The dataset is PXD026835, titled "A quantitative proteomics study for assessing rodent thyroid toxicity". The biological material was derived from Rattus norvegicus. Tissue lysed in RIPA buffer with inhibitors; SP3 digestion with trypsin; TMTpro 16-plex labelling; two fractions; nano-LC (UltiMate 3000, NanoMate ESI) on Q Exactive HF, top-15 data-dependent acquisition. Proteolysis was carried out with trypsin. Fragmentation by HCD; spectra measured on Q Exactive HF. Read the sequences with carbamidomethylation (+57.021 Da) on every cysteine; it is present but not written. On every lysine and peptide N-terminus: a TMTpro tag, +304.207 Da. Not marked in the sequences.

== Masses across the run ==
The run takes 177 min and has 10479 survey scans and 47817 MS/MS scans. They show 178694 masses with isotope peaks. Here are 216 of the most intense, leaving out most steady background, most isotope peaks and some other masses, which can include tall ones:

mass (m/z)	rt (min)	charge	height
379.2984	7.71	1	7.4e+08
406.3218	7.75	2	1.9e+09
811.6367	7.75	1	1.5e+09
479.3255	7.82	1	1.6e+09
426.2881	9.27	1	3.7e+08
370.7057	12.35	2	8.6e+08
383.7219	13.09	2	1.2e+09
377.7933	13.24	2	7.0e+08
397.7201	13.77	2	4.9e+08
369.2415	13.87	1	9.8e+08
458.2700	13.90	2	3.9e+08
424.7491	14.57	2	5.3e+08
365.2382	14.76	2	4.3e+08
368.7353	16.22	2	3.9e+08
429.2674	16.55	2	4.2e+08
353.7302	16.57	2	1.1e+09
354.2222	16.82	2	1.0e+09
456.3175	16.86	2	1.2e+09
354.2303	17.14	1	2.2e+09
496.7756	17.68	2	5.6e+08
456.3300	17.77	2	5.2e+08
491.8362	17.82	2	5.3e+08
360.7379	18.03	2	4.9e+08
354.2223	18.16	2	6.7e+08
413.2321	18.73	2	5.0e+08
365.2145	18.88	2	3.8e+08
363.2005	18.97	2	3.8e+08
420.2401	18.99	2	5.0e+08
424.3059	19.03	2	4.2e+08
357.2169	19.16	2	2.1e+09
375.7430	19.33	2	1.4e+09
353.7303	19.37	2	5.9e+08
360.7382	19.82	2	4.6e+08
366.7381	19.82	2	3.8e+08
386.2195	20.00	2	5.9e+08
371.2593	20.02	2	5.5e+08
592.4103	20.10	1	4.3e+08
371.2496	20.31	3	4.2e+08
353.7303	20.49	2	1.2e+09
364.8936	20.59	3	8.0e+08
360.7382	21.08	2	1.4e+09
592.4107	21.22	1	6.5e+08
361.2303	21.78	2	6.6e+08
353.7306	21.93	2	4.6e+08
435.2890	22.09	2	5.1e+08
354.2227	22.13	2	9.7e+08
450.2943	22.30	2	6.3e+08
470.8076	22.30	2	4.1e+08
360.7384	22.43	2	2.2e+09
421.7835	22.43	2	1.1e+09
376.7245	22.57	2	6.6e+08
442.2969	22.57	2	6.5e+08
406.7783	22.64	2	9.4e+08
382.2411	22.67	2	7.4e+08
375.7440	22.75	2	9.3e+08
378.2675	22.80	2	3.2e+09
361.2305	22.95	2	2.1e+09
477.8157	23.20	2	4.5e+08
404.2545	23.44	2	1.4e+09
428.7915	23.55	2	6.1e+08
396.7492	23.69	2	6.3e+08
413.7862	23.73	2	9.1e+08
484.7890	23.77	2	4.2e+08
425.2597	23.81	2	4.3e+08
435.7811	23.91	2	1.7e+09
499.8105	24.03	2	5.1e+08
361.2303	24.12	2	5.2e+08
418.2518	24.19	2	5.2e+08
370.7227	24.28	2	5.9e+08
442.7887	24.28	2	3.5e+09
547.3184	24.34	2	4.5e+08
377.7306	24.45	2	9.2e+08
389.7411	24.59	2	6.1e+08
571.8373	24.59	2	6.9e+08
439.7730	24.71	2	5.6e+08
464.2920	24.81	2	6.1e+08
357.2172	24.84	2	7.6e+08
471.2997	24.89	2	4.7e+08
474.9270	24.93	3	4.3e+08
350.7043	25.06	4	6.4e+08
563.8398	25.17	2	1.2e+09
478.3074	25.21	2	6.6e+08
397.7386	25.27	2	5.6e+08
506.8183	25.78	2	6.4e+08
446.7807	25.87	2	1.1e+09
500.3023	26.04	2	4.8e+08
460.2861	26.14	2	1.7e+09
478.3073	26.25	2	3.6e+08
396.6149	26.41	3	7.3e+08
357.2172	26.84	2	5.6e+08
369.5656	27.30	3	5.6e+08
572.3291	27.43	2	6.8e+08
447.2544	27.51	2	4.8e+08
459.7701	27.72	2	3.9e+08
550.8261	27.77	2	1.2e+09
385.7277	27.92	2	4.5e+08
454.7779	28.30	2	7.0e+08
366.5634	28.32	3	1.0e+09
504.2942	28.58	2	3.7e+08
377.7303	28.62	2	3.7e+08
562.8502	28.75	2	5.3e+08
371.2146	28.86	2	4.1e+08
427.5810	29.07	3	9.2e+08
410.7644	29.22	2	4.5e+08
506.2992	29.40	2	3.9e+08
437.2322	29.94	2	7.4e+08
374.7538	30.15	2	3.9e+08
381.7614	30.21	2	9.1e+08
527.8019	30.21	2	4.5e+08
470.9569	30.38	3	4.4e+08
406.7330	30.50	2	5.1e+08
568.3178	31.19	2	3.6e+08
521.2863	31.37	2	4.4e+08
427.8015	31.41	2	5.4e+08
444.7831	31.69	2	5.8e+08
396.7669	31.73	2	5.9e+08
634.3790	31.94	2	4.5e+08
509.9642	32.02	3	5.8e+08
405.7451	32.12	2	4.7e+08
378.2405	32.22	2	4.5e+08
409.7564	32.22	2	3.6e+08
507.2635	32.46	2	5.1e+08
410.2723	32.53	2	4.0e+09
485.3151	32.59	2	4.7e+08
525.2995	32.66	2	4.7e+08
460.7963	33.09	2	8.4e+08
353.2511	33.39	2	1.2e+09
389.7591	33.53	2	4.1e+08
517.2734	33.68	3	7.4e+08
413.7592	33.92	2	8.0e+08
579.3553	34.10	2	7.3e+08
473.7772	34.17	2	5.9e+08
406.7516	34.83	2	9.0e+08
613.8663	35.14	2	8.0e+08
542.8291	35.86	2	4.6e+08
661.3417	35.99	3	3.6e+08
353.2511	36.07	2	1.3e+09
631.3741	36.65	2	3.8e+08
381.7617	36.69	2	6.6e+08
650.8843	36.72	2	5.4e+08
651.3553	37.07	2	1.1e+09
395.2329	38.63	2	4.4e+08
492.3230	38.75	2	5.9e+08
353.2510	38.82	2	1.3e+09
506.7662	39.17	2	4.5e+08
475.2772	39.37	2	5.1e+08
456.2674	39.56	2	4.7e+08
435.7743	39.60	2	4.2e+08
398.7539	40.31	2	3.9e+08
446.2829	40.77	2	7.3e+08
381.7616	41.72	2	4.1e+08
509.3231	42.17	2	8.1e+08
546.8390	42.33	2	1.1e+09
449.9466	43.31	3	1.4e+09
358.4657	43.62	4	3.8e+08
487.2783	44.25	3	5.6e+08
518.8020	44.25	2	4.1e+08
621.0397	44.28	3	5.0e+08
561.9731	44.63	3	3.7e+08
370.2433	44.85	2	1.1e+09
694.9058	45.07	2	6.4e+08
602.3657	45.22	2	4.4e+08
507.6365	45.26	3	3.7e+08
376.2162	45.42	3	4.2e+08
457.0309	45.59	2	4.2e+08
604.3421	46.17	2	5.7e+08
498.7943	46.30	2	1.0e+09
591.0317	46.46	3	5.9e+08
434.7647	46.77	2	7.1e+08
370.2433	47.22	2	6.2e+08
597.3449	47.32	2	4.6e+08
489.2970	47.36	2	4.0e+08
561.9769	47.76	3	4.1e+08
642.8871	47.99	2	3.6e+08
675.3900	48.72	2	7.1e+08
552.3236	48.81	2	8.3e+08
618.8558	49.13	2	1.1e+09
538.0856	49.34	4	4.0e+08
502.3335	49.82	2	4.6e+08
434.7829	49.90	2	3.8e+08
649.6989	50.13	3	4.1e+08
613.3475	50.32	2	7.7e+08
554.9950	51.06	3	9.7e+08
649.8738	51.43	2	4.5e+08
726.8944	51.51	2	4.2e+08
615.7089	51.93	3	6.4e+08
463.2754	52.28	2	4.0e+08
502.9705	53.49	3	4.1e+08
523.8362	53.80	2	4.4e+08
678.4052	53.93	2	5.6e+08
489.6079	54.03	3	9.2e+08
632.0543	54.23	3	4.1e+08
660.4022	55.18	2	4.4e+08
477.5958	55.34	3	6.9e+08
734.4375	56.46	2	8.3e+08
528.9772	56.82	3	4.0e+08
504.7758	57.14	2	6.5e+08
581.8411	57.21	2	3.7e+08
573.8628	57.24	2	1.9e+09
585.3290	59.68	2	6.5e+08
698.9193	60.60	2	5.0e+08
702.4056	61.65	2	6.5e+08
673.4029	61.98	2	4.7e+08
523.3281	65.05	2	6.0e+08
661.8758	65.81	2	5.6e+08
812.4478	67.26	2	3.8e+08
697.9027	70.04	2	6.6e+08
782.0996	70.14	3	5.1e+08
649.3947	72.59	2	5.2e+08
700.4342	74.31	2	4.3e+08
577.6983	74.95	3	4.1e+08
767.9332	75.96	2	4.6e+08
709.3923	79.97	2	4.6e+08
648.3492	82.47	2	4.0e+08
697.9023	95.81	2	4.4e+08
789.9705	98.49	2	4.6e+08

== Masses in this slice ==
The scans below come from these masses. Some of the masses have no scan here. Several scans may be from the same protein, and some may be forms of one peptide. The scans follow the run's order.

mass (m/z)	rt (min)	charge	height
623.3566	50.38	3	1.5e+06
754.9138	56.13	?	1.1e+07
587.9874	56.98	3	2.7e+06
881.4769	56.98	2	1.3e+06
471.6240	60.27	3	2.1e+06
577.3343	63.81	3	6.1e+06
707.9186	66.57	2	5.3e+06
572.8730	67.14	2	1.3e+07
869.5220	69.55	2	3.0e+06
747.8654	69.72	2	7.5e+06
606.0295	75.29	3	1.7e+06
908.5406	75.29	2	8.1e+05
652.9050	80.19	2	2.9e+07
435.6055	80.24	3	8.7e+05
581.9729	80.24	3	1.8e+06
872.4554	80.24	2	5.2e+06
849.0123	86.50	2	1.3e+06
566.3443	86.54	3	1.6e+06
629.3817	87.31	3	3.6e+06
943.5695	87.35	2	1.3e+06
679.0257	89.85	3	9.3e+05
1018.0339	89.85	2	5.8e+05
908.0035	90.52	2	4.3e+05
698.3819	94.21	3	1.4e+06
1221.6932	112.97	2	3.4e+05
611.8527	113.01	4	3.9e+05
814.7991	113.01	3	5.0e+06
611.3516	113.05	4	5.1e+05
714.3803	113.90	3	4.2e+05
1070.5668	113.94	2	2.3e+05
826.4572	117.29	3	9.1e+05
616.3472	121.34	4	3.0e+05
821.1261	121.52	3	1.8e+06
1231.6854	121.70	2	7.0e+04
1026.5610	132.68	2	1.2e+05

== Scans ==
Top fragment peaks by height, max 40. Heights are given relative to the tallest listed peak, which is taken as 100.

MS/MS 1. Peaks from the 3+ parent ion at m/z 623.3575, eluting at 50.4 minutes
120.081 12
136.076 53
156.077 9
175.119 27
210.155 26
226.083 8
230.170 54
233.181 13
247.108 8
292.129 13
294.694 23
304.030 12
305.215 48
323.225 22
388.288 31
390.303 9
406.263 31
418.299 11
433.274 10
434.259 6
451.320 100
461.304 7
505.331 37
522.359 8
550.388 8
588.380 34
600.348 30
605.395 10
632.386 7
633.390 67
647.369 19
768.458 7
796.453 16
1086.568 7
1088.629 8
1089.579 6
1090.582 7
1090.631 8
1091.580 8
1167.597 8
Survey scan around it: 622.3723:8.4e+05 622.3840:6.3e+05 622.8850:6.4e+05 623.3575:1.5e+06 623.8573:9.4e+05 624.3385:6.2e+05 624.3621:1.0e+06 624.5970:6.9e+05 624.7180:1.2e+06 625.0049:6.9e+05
Identified fragments:
y1 451.320
y2 588.380
y2²⁺ 294.694
b1 406.263
b2 505.331
b3 633.390
b4 796.453
b7 1167.597
a3 605.395
a4 768.458
int(QY) 292.129
imm. Y 136.076
intact tag 305.215
Candidates, best first: {"TVQYQNELHK": "99%"}

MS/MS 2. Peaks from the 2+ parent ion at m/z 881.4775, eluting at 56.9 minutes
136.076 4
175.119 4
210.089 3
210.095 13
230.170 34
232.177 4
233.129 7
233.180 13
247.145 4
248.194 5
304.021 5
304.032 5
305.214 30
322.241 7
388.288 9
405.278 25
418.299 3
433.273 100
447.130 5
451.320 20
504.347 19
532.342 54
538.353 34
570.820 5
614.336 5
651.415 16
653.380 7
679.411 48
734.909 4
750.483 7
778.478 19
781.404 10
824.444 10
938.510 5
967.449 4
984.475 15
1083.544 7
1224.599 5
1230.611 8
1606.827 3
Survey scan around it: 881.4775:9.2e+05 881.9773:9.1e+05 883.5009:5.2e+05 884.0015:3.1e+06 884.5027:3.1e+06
Identified fragments:
y1 451.320
y2 538.353
y3 653.380
y5 824.444
y6 984.475
y7 1083.544
y8 1230.611
b1 433.273
b2 532.342
b3 679.411
b4 778.478
b5 938.510
b8 1224.599
y6-NH3 967.449
a1 405.278
a2 504.347
a3 651.415
a4 750.483
int(VF) 247.145
int(CGND) 447.130
intact tag 305.214
Candidates, best first: {"QVFVCGNDSK": "99%"}

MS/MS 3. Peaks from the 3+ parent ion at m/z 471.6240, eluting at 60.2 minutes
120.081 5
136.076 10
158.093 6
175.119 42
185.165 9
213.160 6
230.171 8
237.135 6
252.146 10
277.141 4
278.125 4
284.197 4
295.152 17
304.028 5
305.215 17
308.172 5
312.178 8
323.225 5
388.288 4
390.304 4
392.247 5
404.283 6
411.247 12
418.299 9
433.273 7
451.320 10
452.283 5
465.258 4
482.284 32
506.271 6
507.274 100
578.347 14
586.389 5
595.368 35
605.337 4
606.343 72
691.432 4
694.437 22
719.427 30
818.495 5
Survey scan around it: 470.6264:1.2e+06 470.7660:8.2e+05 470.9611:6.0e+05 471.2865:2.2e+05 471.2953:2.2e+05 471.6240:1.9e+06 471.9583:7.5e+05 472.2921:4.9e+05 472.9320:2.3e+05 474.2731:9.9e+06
Identified fragments:
y1 175.119
y2 312.178
y3 411.247
y4 482.284
y5 595.368
y6 694.437
b1 392.247
b2 507.274
b3 606.343
b4 719.427
b5 818.495
y1-NH3 158.093
y2-NH3 295.152
y4-NH3 465.258
a3 578.347
a4 691.432
int(VI-CO) 185.165
int(VI) 213.160
int(VH) 237.135
int(VLA) 284.197
int(AVH) 308.172
intact tag 305.215
Candidates, best first: {"SDVIVLAVHR": "99%"}

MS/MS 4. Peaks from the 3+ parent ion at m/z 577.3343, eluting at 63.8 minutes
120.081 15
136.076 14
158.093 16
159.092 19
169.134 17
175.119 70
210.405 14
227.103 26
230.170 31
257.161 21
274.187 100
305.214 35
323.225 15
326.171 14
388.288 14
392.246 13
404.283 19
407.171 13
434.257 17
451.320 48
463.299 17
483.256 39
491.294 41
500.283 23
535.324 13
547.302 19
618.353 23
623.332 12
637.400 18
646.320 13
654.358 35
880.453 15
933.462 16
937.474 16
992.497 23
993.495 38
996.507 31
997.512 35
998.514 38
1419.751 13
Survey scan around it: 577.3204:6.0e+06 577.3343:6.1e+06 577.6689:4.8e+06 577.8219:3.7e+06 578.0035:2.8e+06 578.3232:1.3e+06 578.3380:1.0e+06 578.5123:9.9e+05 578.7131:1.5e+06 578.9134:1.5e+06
Identified fragments:
y1 451.320
y2 637.400
b1 392.246
b7²⁺ 547.302
b3-NH3 618.353
imm. F 120.081
imm. W 159.092
intact tag 305.214
Candidates, best first: {"SSRPVFDWK": "90%"}

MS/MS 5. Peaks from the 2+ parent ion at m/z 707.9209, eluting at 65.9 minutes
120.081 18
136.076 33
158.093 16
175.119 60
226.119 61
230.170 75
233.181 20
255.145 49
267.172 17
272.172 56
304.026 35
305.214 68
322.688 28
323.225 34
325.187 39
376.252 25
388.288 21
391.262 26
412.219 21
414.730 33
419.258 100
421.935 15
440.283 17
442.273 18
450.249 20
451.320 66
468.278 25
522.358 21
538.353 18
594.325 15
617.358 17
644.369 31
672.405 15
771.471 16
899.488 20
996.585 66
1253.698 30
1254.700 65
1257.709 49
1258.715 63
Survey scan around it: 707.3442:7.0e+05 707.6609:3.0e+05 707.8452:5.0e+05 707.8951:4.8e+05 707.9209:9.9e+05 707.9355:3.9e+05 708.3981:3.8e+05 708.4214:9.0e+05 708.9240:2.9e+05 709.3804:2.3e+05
Identified fragments:
y1 175.119
y2 272.172
y6 672.405
y7 771.471
y9 996.585
b1 419.258
b3 644.369
y1-NH3 158.093
y2-NH3 255.145
b6-H2O 899.488
a1 391.262
int(PQV) 325.187
int(PQVS) 412.219
intact tag 305.214
Candidates, best first: {"NPQVSSLLPR": "99%"}

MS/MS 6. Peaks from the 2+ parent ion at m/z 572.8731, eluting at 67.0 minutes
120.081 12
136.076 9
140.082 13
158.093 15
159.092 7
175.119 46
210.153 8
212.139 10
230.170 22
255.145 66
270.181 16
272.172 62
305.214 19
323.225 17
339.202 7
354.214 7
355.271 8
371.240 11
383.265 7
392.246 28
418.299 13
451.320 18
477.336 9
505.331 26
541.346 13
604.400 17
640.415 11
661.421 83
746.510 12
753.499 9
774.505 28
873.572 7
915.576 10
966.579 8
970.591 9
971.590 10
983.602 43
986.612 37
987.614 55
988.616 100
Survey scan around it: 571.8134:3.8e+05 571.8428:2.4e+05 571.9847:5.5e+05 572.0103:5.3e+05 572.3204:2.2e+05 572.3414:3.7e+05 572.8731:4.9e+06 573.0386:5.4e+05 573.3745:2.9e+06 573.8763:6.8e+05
Identified fragments:
y1 175.119
y2 272.172
y3 371.240
y5 541.346
y6 640.415
y7 753.499
b1 392.246
b2 505.331
b3 604.400
b4 661.421
b5 774.505
b6 873.572
y1-NH3 158.093
y2-NH3 255.145
y3-NH3 354.214
a2 477.336
a5 746.510
int(LVG) 270.181
int(LVGI) 383.265
intact tag 305.214
Candidates, best first: {"SLVGIVPR": "90%"}

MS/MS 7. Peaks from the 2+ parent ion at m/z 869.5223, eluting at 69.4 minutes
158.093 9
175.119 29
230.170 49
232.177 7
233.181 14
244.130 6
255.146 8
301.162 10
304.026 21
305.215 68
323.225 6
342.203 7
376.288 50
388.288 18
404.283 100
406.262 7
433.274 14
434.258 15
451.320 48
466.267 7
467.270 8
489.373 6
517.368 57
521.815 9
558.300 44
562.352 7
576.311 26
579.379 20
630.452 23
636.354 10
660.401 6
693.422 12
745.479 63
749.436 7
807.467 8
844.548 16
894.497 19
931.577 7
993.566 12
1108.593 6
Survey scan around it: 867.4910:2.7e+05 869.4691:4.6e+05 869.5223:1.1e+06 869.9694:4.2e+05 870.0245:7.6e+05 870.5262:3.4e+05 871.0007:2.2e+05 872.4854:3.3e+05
Identified fragments:
y1 451.320
y2 579.379
y3 693.422
y4 807.467
y5 894.497
y6 993.566
y7 1108.593
b1 404.283
b2 517.368
b3 630.452
b4 745.479
b5 844.548
b6 931.577
y2-NH3 562.352
a1 376.288
a2 489.373
int(LID) 342.203
intact tag 305.215
Candidates, best first: {"VLIDVSNNQK": "99%"}

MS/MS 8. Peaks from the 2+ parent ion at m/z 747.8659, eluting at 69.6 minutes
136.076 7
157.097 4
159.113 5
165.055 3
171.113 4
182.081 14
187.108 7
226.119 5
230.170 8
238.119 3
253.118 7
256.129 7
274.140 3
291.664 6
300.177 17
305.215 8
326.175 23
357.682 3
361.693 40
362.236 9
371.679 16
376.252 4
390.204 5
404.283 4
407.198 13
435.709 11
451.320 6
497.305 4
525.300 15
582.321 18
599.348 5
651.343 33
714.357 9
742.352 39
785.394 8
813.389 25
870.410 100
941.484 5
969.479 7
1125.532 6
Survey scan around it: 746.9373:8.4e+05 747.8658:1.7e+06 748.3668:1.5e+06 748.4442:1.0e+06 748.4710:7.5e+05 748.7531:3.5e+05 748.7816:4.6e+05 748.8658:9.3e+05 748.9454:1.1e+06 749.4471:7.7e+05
Identified fragments:
y1 182.081
y2 253.118
b1 362.236
b2 525.300
b3 582.321
b4 742.352
b5 813.389
b6 870.410
b7 969.479
b9-H2O 1125.532
a2 497.305
a4 714.357
a5 785.394
a7 941.484
int(GV) 157.097
int(VS-CO) 159.113
int(VA) 171.113
int(VS) 187.108
int(VSS-H2O) 256.129
int(VSS) 274.140
imm. Y 136.076
intact tag 305.215
Candidates, best first: {"GYGCAGVSSVAY": "99%"}

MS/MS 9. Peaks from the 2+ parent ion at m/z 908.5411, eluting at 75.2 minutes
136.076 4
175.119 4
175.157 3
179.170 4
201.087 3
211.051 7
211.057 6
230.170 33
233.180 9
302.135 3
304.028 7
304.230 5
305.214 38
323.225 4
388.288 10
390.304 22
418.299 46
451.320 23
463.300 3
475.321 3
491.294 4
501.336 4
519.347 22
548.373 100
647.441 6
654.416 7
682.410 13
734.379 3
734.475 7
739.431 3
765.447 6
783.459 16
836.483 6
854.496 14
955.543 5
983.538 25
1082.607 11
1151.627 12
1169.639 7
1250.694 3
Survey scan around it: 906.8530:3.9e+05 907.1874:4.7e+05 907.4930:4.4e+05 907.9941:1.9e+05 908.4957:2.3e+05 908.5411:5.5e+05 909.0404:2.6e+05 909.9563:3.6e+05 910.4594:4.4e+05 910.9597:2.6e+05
Identified fragments:
y1 451.320
y2 548.373
y3 647.441
y4 734.475
b1 418.299
b2 519.347
b3 682.410
b4 783.459
b5 854.496
b6 983.538
b7 1082.607
b8 1169.639
b2-H2O 501.336
b4-H2O 765.447
b5-H2O 836.483
b8-H2O 1151.627
b9-H2O 1250.694
a1 390.304
a3 654.416
a6 955.543
int(AE) 201.087
int(TAE) 302.135
imm. Y 136.076
intact tag 305.214
Candidates, best first: {"LTYTAEVSVPK": "99%"}

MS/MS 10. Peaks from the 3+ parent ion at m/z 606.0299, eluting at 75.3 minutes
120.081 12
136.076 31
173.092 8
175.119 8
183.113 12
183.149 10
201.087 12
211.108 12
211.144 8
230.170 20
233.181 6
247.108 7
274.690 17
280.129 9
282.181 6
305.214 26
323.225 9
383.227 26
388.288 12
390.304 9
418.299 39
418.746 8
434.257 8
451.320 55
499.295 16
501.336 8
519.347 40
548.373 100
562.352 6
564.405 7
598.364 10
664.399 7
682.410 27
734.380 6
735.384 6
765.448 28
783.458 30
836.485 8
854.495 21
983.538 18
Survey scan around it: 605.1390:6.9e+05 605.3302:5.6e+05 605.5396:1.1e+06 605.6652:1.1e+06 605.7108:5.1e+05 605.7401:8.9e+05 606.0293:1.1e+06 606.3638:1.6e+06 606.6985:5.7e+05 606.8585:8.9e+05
The same neutral mass as scan 9, in a different charge state and at about the same time. Recurring here: scan 9's b1, b2, b3, b4, b5, b6, y1 and y2.
Identified fragments:
y1 451.320
y2 548.373
y2²⁺ 274.690
b1 418.299
b2 519.347
b3 682.410
b4 783.458
b5 854.495
b6 983.538
b2-H2O 501.336
b3-H2O 664.399
b4-H2O 765.448
b5-H2O 836.485
a1 390.304
int(TA) 173.092
int(AE) 201.087
int(VSVP) 383.227
imm. Y 136.076
intact tag 305.214
Candidates, best first: {"LTYTAEVSVPK": "99%"}

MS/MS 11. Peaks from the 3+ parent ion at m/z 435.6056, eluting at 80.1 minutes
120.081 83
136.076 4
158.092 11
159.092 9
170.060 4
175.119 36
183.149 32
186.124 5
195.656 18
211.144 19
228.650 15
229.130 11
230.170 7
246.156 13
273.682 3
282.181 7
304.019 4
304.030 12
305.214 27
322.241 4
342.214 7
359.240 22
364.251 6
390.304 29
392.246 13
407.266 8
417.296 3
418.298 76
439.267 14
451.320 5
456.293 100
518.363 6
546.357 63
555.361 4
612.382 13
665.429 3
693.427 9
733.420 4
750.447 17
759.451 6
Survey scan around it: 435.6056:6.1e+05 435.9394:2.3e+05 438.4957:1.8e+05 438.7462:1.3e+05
Identified fragments:
y1 175.119
y2 246.156
y3 359.240
y4 456.293
y4²⁺ 228.650
y5 555.361
y6 612.382
y7 759.451
b1 418.298
b2 546.357
b3 693.427
b4 750.447
y1-NH3 158.092
y2-NH3 229.130
y3-NH3 342.214
y4-NH3 439.267
b4-NH3 733.420
a1 390.304
a2 518.363
a3 665.429
int(PL-CO) 183.149
int(PL) 211.144
int(PLA) 282.181
imm. F 120.081
intact tag 305.214
Candidates, best first: {"IQFGVPLAR": "99%"}

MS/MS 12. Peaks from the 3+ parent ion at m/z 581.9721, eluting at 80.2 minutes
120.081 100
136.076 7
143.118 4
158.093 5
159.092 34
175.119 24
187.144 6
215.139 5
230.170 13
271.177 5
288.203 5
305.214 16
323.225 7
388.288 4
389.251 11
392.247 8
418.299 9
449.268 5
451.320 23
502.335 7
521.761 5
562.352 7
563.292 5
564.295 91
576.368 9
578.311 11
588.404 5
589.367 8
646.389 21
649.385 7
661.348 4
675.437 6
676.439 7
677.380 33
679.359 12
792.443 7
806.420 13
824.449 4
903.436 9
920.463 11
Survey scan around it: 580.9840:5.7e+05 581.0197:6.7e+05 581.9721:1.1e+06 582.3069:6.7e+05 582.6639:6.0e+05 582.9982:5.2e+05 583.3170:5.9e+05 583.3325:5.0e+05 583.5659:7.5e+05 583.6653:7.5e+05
Identified fragments:
y1 175.119
y2 288.203
y3 389.251
y4 502.335
y5 589.367
y6 646.389
y7 806.420
y8 920.463
b1 392.247
b2 449.268
b3 564.295
b4 677.380
b5 824.449
y1-NH3 158.093
y2-NH3 271.177
y8-NH3 903.436
a4 649.385
int(LT-CO) 187.144
int(LT) 215.139
imm. F 120.081
intact tag 305.214
Candidates, best first: {"SGDLFNCGSLTIR": "99%"}

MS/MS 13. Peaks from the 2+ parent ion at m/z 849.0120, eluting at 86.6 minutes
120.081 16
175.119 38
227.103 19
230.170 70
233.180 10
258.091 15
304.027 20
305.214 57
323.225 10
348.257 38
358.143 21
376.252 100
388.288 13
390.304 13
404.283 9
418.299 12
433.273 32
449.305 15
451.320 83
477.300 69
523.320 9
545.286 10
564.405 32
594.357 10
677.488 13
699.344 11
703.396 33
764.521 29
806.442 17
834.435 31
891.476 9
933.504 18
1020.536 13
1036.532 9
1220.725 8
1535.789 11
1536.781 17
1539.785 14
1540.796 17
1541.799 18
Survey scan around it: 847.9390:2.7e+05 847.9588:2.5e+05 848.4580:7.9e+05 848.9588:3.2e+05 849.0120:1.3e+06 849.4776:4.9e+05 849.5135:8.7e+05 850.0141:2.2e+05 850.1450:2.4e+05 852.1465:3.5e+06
Identified fragments:
y1 451.320
y2 564.405
y3 677.488
y4 764.521
y8 1220.725
b1 376.252
b2 477.300
b4 703.396
b5 834.435
b6 933.504
b7 1020.536
a1 348.257
a2 449.305
a5 806.442
int(PE) 227.103
int(PEM) 358.143
intact tag 305.214
Candidates, best first: {"ATPEMVSLLK": "99%"}

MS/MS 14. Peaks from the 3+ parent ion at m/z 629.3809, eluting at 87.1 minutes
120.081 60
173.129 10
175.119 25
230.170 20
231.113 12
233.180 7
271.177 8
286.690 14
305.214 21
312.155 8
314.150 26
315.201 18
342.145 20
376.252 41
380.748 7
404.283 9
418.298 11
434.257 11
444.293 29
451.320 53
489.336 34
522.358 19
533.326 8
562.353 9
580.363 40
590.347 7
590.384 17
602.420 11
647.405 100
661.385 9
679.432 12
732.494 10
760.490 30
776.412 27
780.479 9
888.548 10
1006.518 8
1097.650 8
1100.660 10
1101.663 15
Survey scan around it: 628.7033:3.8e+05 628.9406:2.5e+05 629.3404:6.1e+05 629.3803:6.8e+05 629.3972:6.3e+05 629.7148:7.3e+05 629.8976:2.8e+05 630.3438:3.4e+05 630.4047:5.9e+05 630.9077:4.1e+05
Identified fragments:
y1 451.320
y2 580.363
y3 679.432
y4 780.479
b1 376.252
b2 489.336
b3 590.384
b4 647.405
b5 760.490
b6 888.548
y2-H2O 562.353
a5 732.494
imm. F 120.081
intact tag 305.214
Candidates, best first: {"AITGIQAFTVEK": "99%"}

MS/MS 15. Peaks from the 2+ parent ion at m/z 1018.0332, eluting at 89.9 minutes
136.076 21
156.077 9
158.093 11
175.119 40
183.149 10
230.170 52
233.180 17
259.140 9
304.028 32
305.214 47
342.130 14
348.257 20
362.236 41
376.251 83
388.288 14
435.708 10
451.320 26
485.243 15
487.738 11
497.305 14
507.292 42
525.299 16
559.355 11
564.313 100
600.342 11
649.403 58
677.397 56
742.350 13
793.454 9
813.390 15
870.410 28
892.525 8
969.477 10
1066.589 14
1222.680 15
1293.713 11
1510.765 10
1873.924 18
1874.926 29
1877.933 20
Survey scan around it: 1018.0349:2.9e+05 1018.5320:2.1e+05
Compared with scan 8, the neutral mass is about 540.33 Da heavier. The peaks in common include scan 8's b1, b2, b4, b5, b6 and b7. Shifted by that mass: that scan's y2 to 793.454 (y7 here).
Identified fragments:
y1 175.119
y5 559.355
y7 793.454
y8 892.525
y10 1066.589
y12 1222.680
y13 1293.713
y15 1510.765
b1 362.236
b2 525.299
b4 742.350
b5 813.390
b6 870.410
b7 969.477
y1-NH3 158.093
y2-NH3 259.140
b2-H2O 507.292
b3-H2O 564.313
a2 497.305
imm. Y 136.076
intact tag 305.214
Candidates, best first: {"GYGCAGVSSVAYGLLTR": "99%"}

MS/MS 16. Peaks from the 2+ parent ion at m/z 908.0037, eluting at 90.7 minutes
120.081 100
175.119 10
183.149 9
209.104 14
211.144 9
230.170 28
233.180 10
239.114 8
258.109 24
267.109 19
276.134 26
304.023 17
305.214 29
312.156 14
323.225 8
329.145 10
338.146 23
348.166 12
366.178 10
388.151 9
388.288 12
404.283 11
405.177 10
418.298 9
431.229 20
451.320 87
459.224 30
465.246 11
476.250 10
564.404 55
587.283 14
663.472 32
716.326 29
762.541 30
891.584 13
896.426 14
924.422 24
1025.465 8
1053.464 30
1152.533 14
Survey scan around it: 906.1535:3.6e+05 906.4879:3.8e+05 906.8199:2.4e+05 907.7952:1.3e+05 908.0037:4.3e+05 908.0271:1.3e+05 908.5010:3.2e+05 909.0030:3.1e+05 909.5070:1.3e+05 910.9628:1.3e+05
Identified fragments: -
Candidates, best first: unassigned

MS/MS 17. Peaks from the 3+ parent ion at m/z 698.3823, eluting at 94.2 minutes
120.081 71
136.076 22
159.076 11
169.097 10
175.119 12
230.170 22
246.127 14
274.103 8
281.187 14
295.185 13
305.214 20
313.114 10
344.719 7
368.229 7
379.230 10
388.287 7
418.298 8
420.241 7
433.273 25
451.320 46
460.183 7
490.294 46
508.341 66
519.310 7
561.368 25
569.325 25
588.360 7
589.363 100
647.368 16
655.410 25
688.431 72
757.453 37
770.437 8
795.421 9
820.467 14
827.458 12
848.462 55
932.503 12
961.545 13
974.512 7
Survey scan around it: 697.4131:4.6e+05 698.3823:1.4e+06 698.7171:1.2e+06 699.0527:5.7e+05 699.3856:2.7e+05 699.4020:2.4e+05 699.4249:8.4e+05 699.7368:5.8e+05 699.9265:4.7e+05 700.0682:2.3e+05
Identified fragments:
y1 451.320
y2 508.341
y3 655.410
y4 770.437
y5 827.458
b1 433.273
b2 490.294
b3 589.363
b4 688.431
b5 848.462
b6 961.545
a3 561.368
a5 820.467
int(GT) 159.076
int(TGD) 274.103
imm. F 120.081
intact tag 305.214
Candidates, best first: {"QGVVCIFGTGDFGK": "99%"}

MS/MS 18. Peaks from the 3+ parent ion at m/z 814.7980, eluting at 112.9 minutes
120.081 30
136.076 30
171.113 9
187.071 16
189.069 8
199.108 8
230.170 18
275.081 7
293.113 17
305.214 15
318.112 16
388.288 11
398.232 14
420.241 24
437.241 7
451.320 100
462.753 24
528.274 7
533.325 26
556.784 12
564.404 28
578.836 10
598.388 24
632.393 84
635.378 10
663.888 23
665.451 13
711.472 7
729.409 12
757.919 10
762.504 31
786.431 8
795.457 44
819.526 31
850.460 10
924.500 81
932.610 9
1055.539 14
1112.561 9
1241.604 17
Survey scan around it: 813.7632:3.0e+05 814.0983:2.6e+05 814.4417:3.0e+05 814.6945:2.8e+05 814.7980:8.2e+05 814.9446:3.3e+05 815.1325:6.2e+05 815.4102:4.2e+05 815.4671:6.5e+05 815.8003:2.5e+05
Identified fragments:
y1 451.320
y2 564.404
y3 665.451
y4 762.504
y5 819.526
y6 932.610
b1 420.241
b2 533.325
b3 632.393
b4 795.457
b5 924.500
b6 1055.539
b7 1112.561
b8 1241.604
int(LG) 171.113
int(GE) 187.071
int(MG) 189.069
int(PT) 199.108
int(YE) 293.113
int(EMG) 318.112
imm. Y 136.076
intact tag 305.214
Candidates, best first: {"DIVYEMGELGVLGPTIK": "99%"}

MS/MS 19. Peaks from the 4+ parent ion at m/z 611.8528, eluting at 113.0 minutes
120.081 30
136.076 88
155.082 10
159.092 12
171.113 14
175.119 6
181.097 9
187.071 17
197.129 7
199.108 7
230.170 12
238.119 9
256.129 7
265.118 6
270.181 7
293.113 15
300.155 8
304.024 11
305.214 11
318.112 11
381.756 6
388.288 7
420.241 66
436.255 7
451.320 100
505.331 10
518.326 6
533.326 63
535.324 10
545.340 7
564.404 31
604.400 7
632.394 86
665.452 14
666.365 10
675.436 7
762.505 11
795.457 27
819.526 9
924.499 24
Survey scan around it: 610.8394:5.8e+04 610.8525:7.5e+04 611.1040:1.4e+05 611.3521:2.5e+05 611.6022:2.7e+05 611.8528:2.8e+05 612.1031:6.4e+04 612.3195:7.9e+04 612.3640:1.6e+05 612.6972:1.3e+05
Identified fragments:
y1 451.320
y2 564.404
y3 665.452
y4 762.505
y4²⁺ 381.756
y5 819.526
b1 420.241
b2 533.326
b3 632.394
b4 795.457
b5 924.499
a2 505.331
a3 604.400
int(GP) 155.082
int(LG) 171.113
int(PT-H2O) 181.097
int(GE) 187.071
int(PT) 199.108
int(GPT-H2O) 238.119
int(GPT) 256.129
int(YE-CO) 265.118
int(LGV) 270.181
int(YE) 293.113
int(GEL) 300.155
int(EMG) 318.112
imm. Y 136.076
intact tag 305.214
Candidates, best first: {"DIVYEMGELGVLGPTIK picked at isotope +2": "99%"}

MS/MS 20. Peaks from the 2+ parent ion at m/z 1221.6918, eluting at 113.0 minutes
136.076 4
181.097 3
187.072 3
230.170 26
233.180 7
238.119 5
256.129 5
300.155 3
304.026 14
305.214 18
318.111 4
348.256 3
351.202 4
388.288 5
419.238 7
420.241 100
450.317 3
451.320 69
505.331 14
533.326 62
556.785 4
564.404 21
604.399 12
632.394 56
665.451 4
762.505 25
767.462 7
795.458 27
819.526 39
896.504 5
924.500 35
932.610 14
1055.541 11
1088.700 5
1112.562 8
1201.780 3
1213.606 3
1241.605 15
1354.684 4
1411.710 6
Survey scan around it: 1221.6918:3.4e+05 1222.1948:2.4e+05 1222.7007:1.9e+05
Same neutral mass as scan 18, at another charge and at about the same time. The peaks in common include that scan's b7, b8, y1, y2, y3, y4, y5 and y6.
Identified fragments:
y1 451.320
y2 564.404
y3 665.451
y4 762.505
y5 819.526
y6 932.610
y8 1088.700
y9 1201.780
b1 420.241
b2 533.326
b3 632.394
b4 795.458
b5 924.500
b6 1055.541
b7 1112.562
b8 1241.605
b9 1354.684
b10 1411.710
a2 505.331
a3 604.399
a4 767.462
a5 896.504
a8 1213.606
int(GE) 187.072
int(GPT-H2O) 238.119
int(GPT) 256.129
int(GEL) 300.155
int(EMG) 318.111
imm. Y 136.076
intact tag 305.214
Candidates, best first: {"DIVYEMGELGVLGPTIK": "99%"}

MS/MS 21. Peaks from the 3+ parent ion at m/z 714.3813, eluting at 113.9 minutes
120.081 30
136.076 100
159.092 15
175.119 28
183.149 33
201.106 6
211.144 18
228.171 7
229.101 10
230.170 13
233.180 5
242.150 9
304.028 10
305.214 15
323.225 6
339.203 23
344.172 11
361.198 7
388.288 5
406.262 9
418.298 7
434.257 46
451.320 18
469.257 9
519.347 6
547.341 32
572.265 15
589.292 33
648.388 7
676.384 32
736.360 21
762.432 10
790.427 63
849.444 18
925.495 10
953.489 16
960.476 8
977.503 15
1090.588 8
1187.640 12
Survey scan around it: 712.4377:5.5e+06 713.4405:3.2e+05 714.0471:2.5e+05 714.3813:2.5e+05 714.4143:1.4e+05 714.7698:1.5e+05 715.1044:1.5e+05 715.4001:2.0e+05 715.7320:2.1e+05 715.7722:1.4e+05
Identified fragments:
y1 175.119
y2 361.198
y4 589.292
y5 736.360
y6 849.444
y7 977.503
y8 1090.588
y9 1187.640
b1 434.257
b2 547.341
b3 676.384
b4 790.427
b5 953.489
y2-NH3 344.172
y4-NH3 572.265
y7-NH3 960.476
a1 406.262
a2 519.347
a3 648.388
a4 762.432
a5 925.495
int(PL-CO) 183.149
int(PM-CO) 201.106
int(PL) 211.144
int(PM) 229.101
int(LQ) 242.150
int(PLQ) 339.203
imm. F 120.081
imm. Y 136.076
imm. W 159.092
intact tag 305.214
Candidates, best first: {"EIENYPLQLFPMWR picked at isotope +1": "99%"}

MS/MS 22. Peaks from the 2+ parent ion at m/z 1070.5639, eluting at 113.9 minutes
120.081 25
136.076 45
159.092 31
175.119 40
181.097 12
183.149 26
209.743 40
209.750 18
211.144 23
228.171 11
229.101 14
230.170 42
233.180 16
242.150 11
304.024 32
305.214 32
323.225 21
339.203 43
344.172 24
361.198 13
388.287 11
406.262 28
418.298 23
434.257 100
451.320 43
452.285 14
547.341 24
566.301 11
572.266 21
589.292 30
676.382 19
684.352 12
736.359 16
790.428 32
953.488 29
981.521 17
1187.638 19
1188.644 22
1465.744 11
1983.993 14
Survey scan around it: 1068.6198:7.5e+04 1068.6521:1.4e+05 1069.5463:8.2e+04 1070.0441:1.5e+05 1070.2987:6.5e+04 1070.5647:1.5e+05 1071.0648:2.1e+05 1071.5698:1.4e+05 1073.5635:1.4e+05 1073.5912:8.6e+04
Identified fragments:
y1 175.119
y2 361.198
y4 589.292
y5 736.359
y9 1187.638
b1 434.257
b2 547.341
b3 676.382
b4 790.428
b5 953.488
y2-NH3 344.172
y4-NH3 572.266
a1 406.262
int(PL-CO) 183.149
int(PL) 211.144
int(PM) 229.101
int(LQ) 242.150
int(PLQ) 339.203
int(PLQL) 452.285
imm. F 120.081
imm. Y 136.076
imm. W 159.092
intact tag 305.214
y9 iso1 1188.644
Candidates, best first: {"EIENYPLQLFPMWR": "99%"}

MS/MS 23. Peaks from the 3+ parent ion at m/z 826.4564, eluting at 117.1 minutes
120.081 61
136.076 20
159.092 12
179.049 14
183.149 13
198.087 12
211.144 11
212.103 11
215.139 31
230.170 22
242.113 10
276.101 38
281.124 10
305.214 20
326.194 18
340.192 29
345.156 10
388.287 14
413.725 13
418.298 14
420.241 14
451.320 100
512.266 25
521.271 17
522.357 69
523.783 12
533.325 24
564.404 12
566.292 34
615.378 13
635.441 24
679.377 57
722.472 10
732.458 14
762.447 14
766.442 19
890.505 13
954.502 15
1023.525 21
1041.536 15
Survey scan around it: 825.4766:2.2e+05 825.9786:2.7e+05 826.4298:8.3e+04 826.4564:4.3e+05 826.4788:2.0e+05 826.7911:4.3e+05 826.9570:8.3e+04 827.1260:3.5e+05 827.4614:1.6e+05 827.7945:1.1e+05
Identified fragments:
y1 451.320
y2 522.357
y3 635.441
y4 722.472
b2 566.292
b3 679.377
b5 954.502
b6 1041.536
b3-CH4SO 615.378
b4-CH4SO 762.447
b5-CH4SO 890.505
b6-H2O 1023.525
int(IT) 215.139
imm. F 120.081
intact tag 305.214
Candidates, best first: {"M(+15.99)NLFQSITSALDNSLAK": "99%"}

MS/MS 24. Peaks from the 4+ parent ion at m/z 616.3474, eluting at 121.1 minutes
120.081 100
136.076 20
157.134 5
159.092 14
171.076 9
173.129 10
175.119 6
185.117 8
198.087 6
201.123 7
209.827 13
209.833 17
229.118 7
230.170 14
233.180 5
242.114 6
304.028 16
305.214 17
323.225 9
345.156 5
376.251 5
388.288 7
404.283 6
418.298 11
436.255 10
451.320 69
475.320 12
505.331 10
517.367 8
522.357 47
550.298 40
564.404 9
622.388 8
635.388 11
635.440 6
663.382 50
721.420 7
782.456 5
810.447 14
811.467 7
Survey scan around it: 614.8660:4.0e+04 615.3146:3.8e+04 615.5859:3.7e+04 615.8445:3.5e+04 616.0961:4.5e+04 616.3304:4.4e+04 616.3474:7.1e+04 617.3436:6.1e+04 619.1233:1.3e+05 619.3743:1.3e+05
Identified fragments:
y1 451.320
y2 522.357
y3 635.440
b1 436.255
b2 550.298
b3 663.382
b4 810.447
y2-NH3 505.331
a3 635.388
a4 782.456
int(SI-CO) 173.129
int(SI) 201.123
int(LD) 229.118
imm. F 120.081
intact tag 305.214
Candidates, best first: {"MNLFQSITSALDNSLAK picked at isotope +1": "90%"}

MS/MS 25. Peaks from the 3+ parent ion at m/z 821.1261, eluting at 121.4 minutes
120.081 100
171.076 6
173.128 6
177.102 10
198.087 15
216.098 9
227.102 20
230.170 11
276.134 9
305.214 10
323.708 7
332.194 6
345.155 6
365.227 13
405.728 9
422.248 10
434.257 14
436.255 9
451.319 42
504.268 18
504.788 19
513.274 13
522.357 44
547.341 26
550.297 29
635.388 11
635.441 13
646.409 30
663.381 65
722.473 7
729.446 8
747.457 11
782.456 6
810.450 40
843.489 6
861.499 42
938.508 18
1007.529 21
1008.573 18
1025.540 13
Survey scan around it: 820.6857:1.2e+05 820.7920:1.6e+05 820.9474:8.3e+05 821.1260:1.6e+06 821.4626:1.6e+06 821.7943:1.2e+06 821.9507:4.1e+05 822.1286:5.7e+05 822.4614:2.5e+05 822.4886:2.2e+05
Compared with scan 23, the neutral mass is about 15.99 Da lighter. The peaks in common include scan 23's y1, y2, y3 and y4. Shifted by that mass: that scan's b2 to 550.297, b3 to 663.381, b5 to 938.508, b6 to 1025.540.
Identified fragments:
y1 451.319
y2 522.357
y3 635.441
y4 722.473
b1 436.255
b2 550.297
b3 663.381
b4 810.450
b5 938.508
b6 1025.540
b6-H2O 1007.529
a3 635.388
a4 782.456
int(QS-H2O) 198.087
int(QS) 216.098
int(FQ) 276.134
imm. F 120.081
intact tag 305.214
Candidates, best first: {"MNLFQSITSALDNSLAK": "99%"}

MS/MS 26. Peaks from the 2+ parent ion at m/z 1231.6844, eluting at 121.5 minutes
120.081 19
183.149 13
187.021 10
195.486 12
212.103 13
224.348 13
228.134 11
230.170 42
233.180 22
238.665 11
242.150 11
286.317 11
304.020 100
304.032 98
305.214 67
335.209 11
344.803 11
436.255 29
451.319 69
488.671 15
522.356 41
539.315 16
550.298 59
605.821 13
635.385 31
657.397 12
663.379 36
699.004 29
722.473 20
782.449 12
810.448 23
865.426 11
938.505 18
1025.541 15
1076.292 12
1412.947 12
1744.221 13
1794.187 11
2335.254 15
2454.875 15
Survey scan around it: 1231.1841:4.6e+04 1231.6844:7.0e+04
Identified fragments:
y1 451.319
y2 522.356
y4 722.473
b1 436.255
b2 550.298
b3 663.379
b4 810.448
b5 938.505
b6 1025.541
a3 635.385
a4 782.449
imm. F 120.081
intact tag 305.214
Candidates, best first: {"MNLFQSITSALDNSLAK picked at isotope +1": "95%"}

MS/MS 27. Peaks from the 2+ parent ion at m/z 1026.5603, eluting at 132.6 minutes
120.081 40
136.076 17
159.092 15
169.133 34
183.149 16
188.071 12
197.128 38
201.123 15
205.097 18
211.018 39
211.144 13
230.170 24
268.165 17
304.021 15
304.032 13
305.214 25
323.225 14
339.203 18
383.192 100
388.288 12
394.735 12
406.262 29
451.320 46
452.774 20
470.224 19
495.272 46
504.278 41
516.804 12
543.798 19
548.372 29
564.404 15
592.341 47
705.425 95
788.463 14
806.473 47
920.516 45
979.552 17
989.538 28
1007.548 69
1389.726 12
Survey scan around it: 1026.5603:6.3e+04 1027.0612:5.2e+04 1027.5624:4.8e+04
Identified fragments:
y1 205.097
b1 406.262
b2 592.341
b3 705.425
b4 806.473
b5 920.516
b6 1007.548
b10 1389.726
b4-H2O 788.463
b6-H2O 989.538
a6 979.552
int(PVA) 268.165
int(PVAD) 383.192
imm. F 120.081
imm. W 159.092
intact tag 305.214
Candidates, best first: {"TWITNSPVADLFVVW": "99%"}

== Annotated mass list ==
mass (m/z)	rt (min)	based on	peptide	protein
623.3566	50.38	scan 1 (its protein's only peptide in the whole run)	TVQYQNELHK	Rab22a (rests on one peptide)
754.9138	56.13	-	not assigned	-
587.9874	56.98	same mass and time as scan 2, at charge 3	QVFVCGNDSK	Steap4
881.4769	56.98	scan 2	QVFVCGNDSK	Steap4
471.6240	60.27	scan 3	SDVIVLAVHR	Steap4
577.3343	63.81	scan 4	SSRPVFDWK	Gcdh
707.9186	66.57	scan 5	NPQVSSLLPR	Steap4
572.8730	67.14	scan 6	SLVGIVPR	-
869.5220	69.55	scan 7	VLIDVSNNQK	Steap4
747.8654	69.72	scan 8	GYGCAGVSSVAY	Gcdh
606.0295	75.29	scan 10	LTYTAEVSVPK	Lta4h
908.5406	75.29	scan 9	LTYTAEVSVPK	Lta4h
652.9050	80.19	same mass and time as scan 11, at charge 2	IQFGVPLAR	Gcdh
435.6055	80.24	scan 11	IQFGVPLAR	Gcdh
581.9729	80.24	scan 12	SGDLFNCGSLTIR	Bckdhb
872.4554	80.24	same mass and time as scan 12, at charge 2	SGDLFNCGSLTIR	Bckdhb
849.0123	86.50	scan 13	ATPEMVSLLK	Gcdh
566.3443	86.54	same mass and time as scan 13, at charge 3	ATPEMVSLLK	Gcdh
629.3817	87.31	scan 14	AITGIQAFTVEK	Gcdh
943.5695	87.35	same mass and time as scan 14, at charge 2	AITGIQAFTVEK	Gcdh
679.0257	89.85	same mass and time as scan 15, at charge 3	GYGCAGVSSVAYGLLTR	Gcdh
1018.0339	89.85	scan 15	GYGCAGVSSVAYGLLTR	Gcdh
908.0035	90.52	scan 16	not assigned	-
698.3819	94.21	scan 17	QGVVCIFGTGDFGK	Steap4
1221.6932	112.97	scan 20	DIVYEMGELGVLGPTIK	Gcdh
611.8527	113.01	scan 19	DIVYEMGELGVLGPTIK picked at isotope +2	Gcdh
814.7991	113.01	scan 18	DIVYEMGELGVLGPTIK	Gcdh
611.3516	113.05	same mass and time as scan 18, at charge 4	DIVYEMGELGVLGPTIK	Gcdh
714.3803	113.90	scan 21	EIENYPLQLFPMWR picked at isotope +1	Steap4
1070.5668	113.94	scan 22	EIENYPLQLFPMWR	Steap4
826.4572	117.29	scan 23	M(+15.99)NLFQSITSALDNSLAK	Bckdhb
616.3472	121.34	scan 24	MNLFQSITSALDNSLAK picked at isotope +1	Bckdhb
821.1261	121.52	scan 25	MNLFQSITSALDNSLAK	Bckdhb
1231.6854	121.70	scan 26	MNLFQSITSALDNSLAK picked at isotope +1	Bckdhb
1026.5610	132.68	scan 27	TWITNSPVADLFVVW	Gcdh

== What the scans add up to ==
- Scans 2, 3, 5, 7, 17, 21 and 22: 6 peptides of Metalloreductase STEAP4 (Steap4, Q4V8K1). These scans cover residues 19-32, 51-60, 74-83, 100-109, 152-161 and 188-201 of its 470 residues.
- Scans 4, 8, 11, 13, 14, 15, 18, 19, 20 and 27: 8 peptides of Glutaryl-CoA dehydrogenase, mitochondrial (Gcdh, A6IY64). These scans cover residues 52-60, 104-137, 220-234, 329-337, 371-380 and 436-447 of its 447 residues.
- Scans 12, 23, 24, 25 and 26: 2 peptides of 2-oxoisovalerate dehydrogenase subunit beta, mitochondrial (Bckdhb, P35738). These scans cover residues 69-85 and 169-181 of its 390 residues.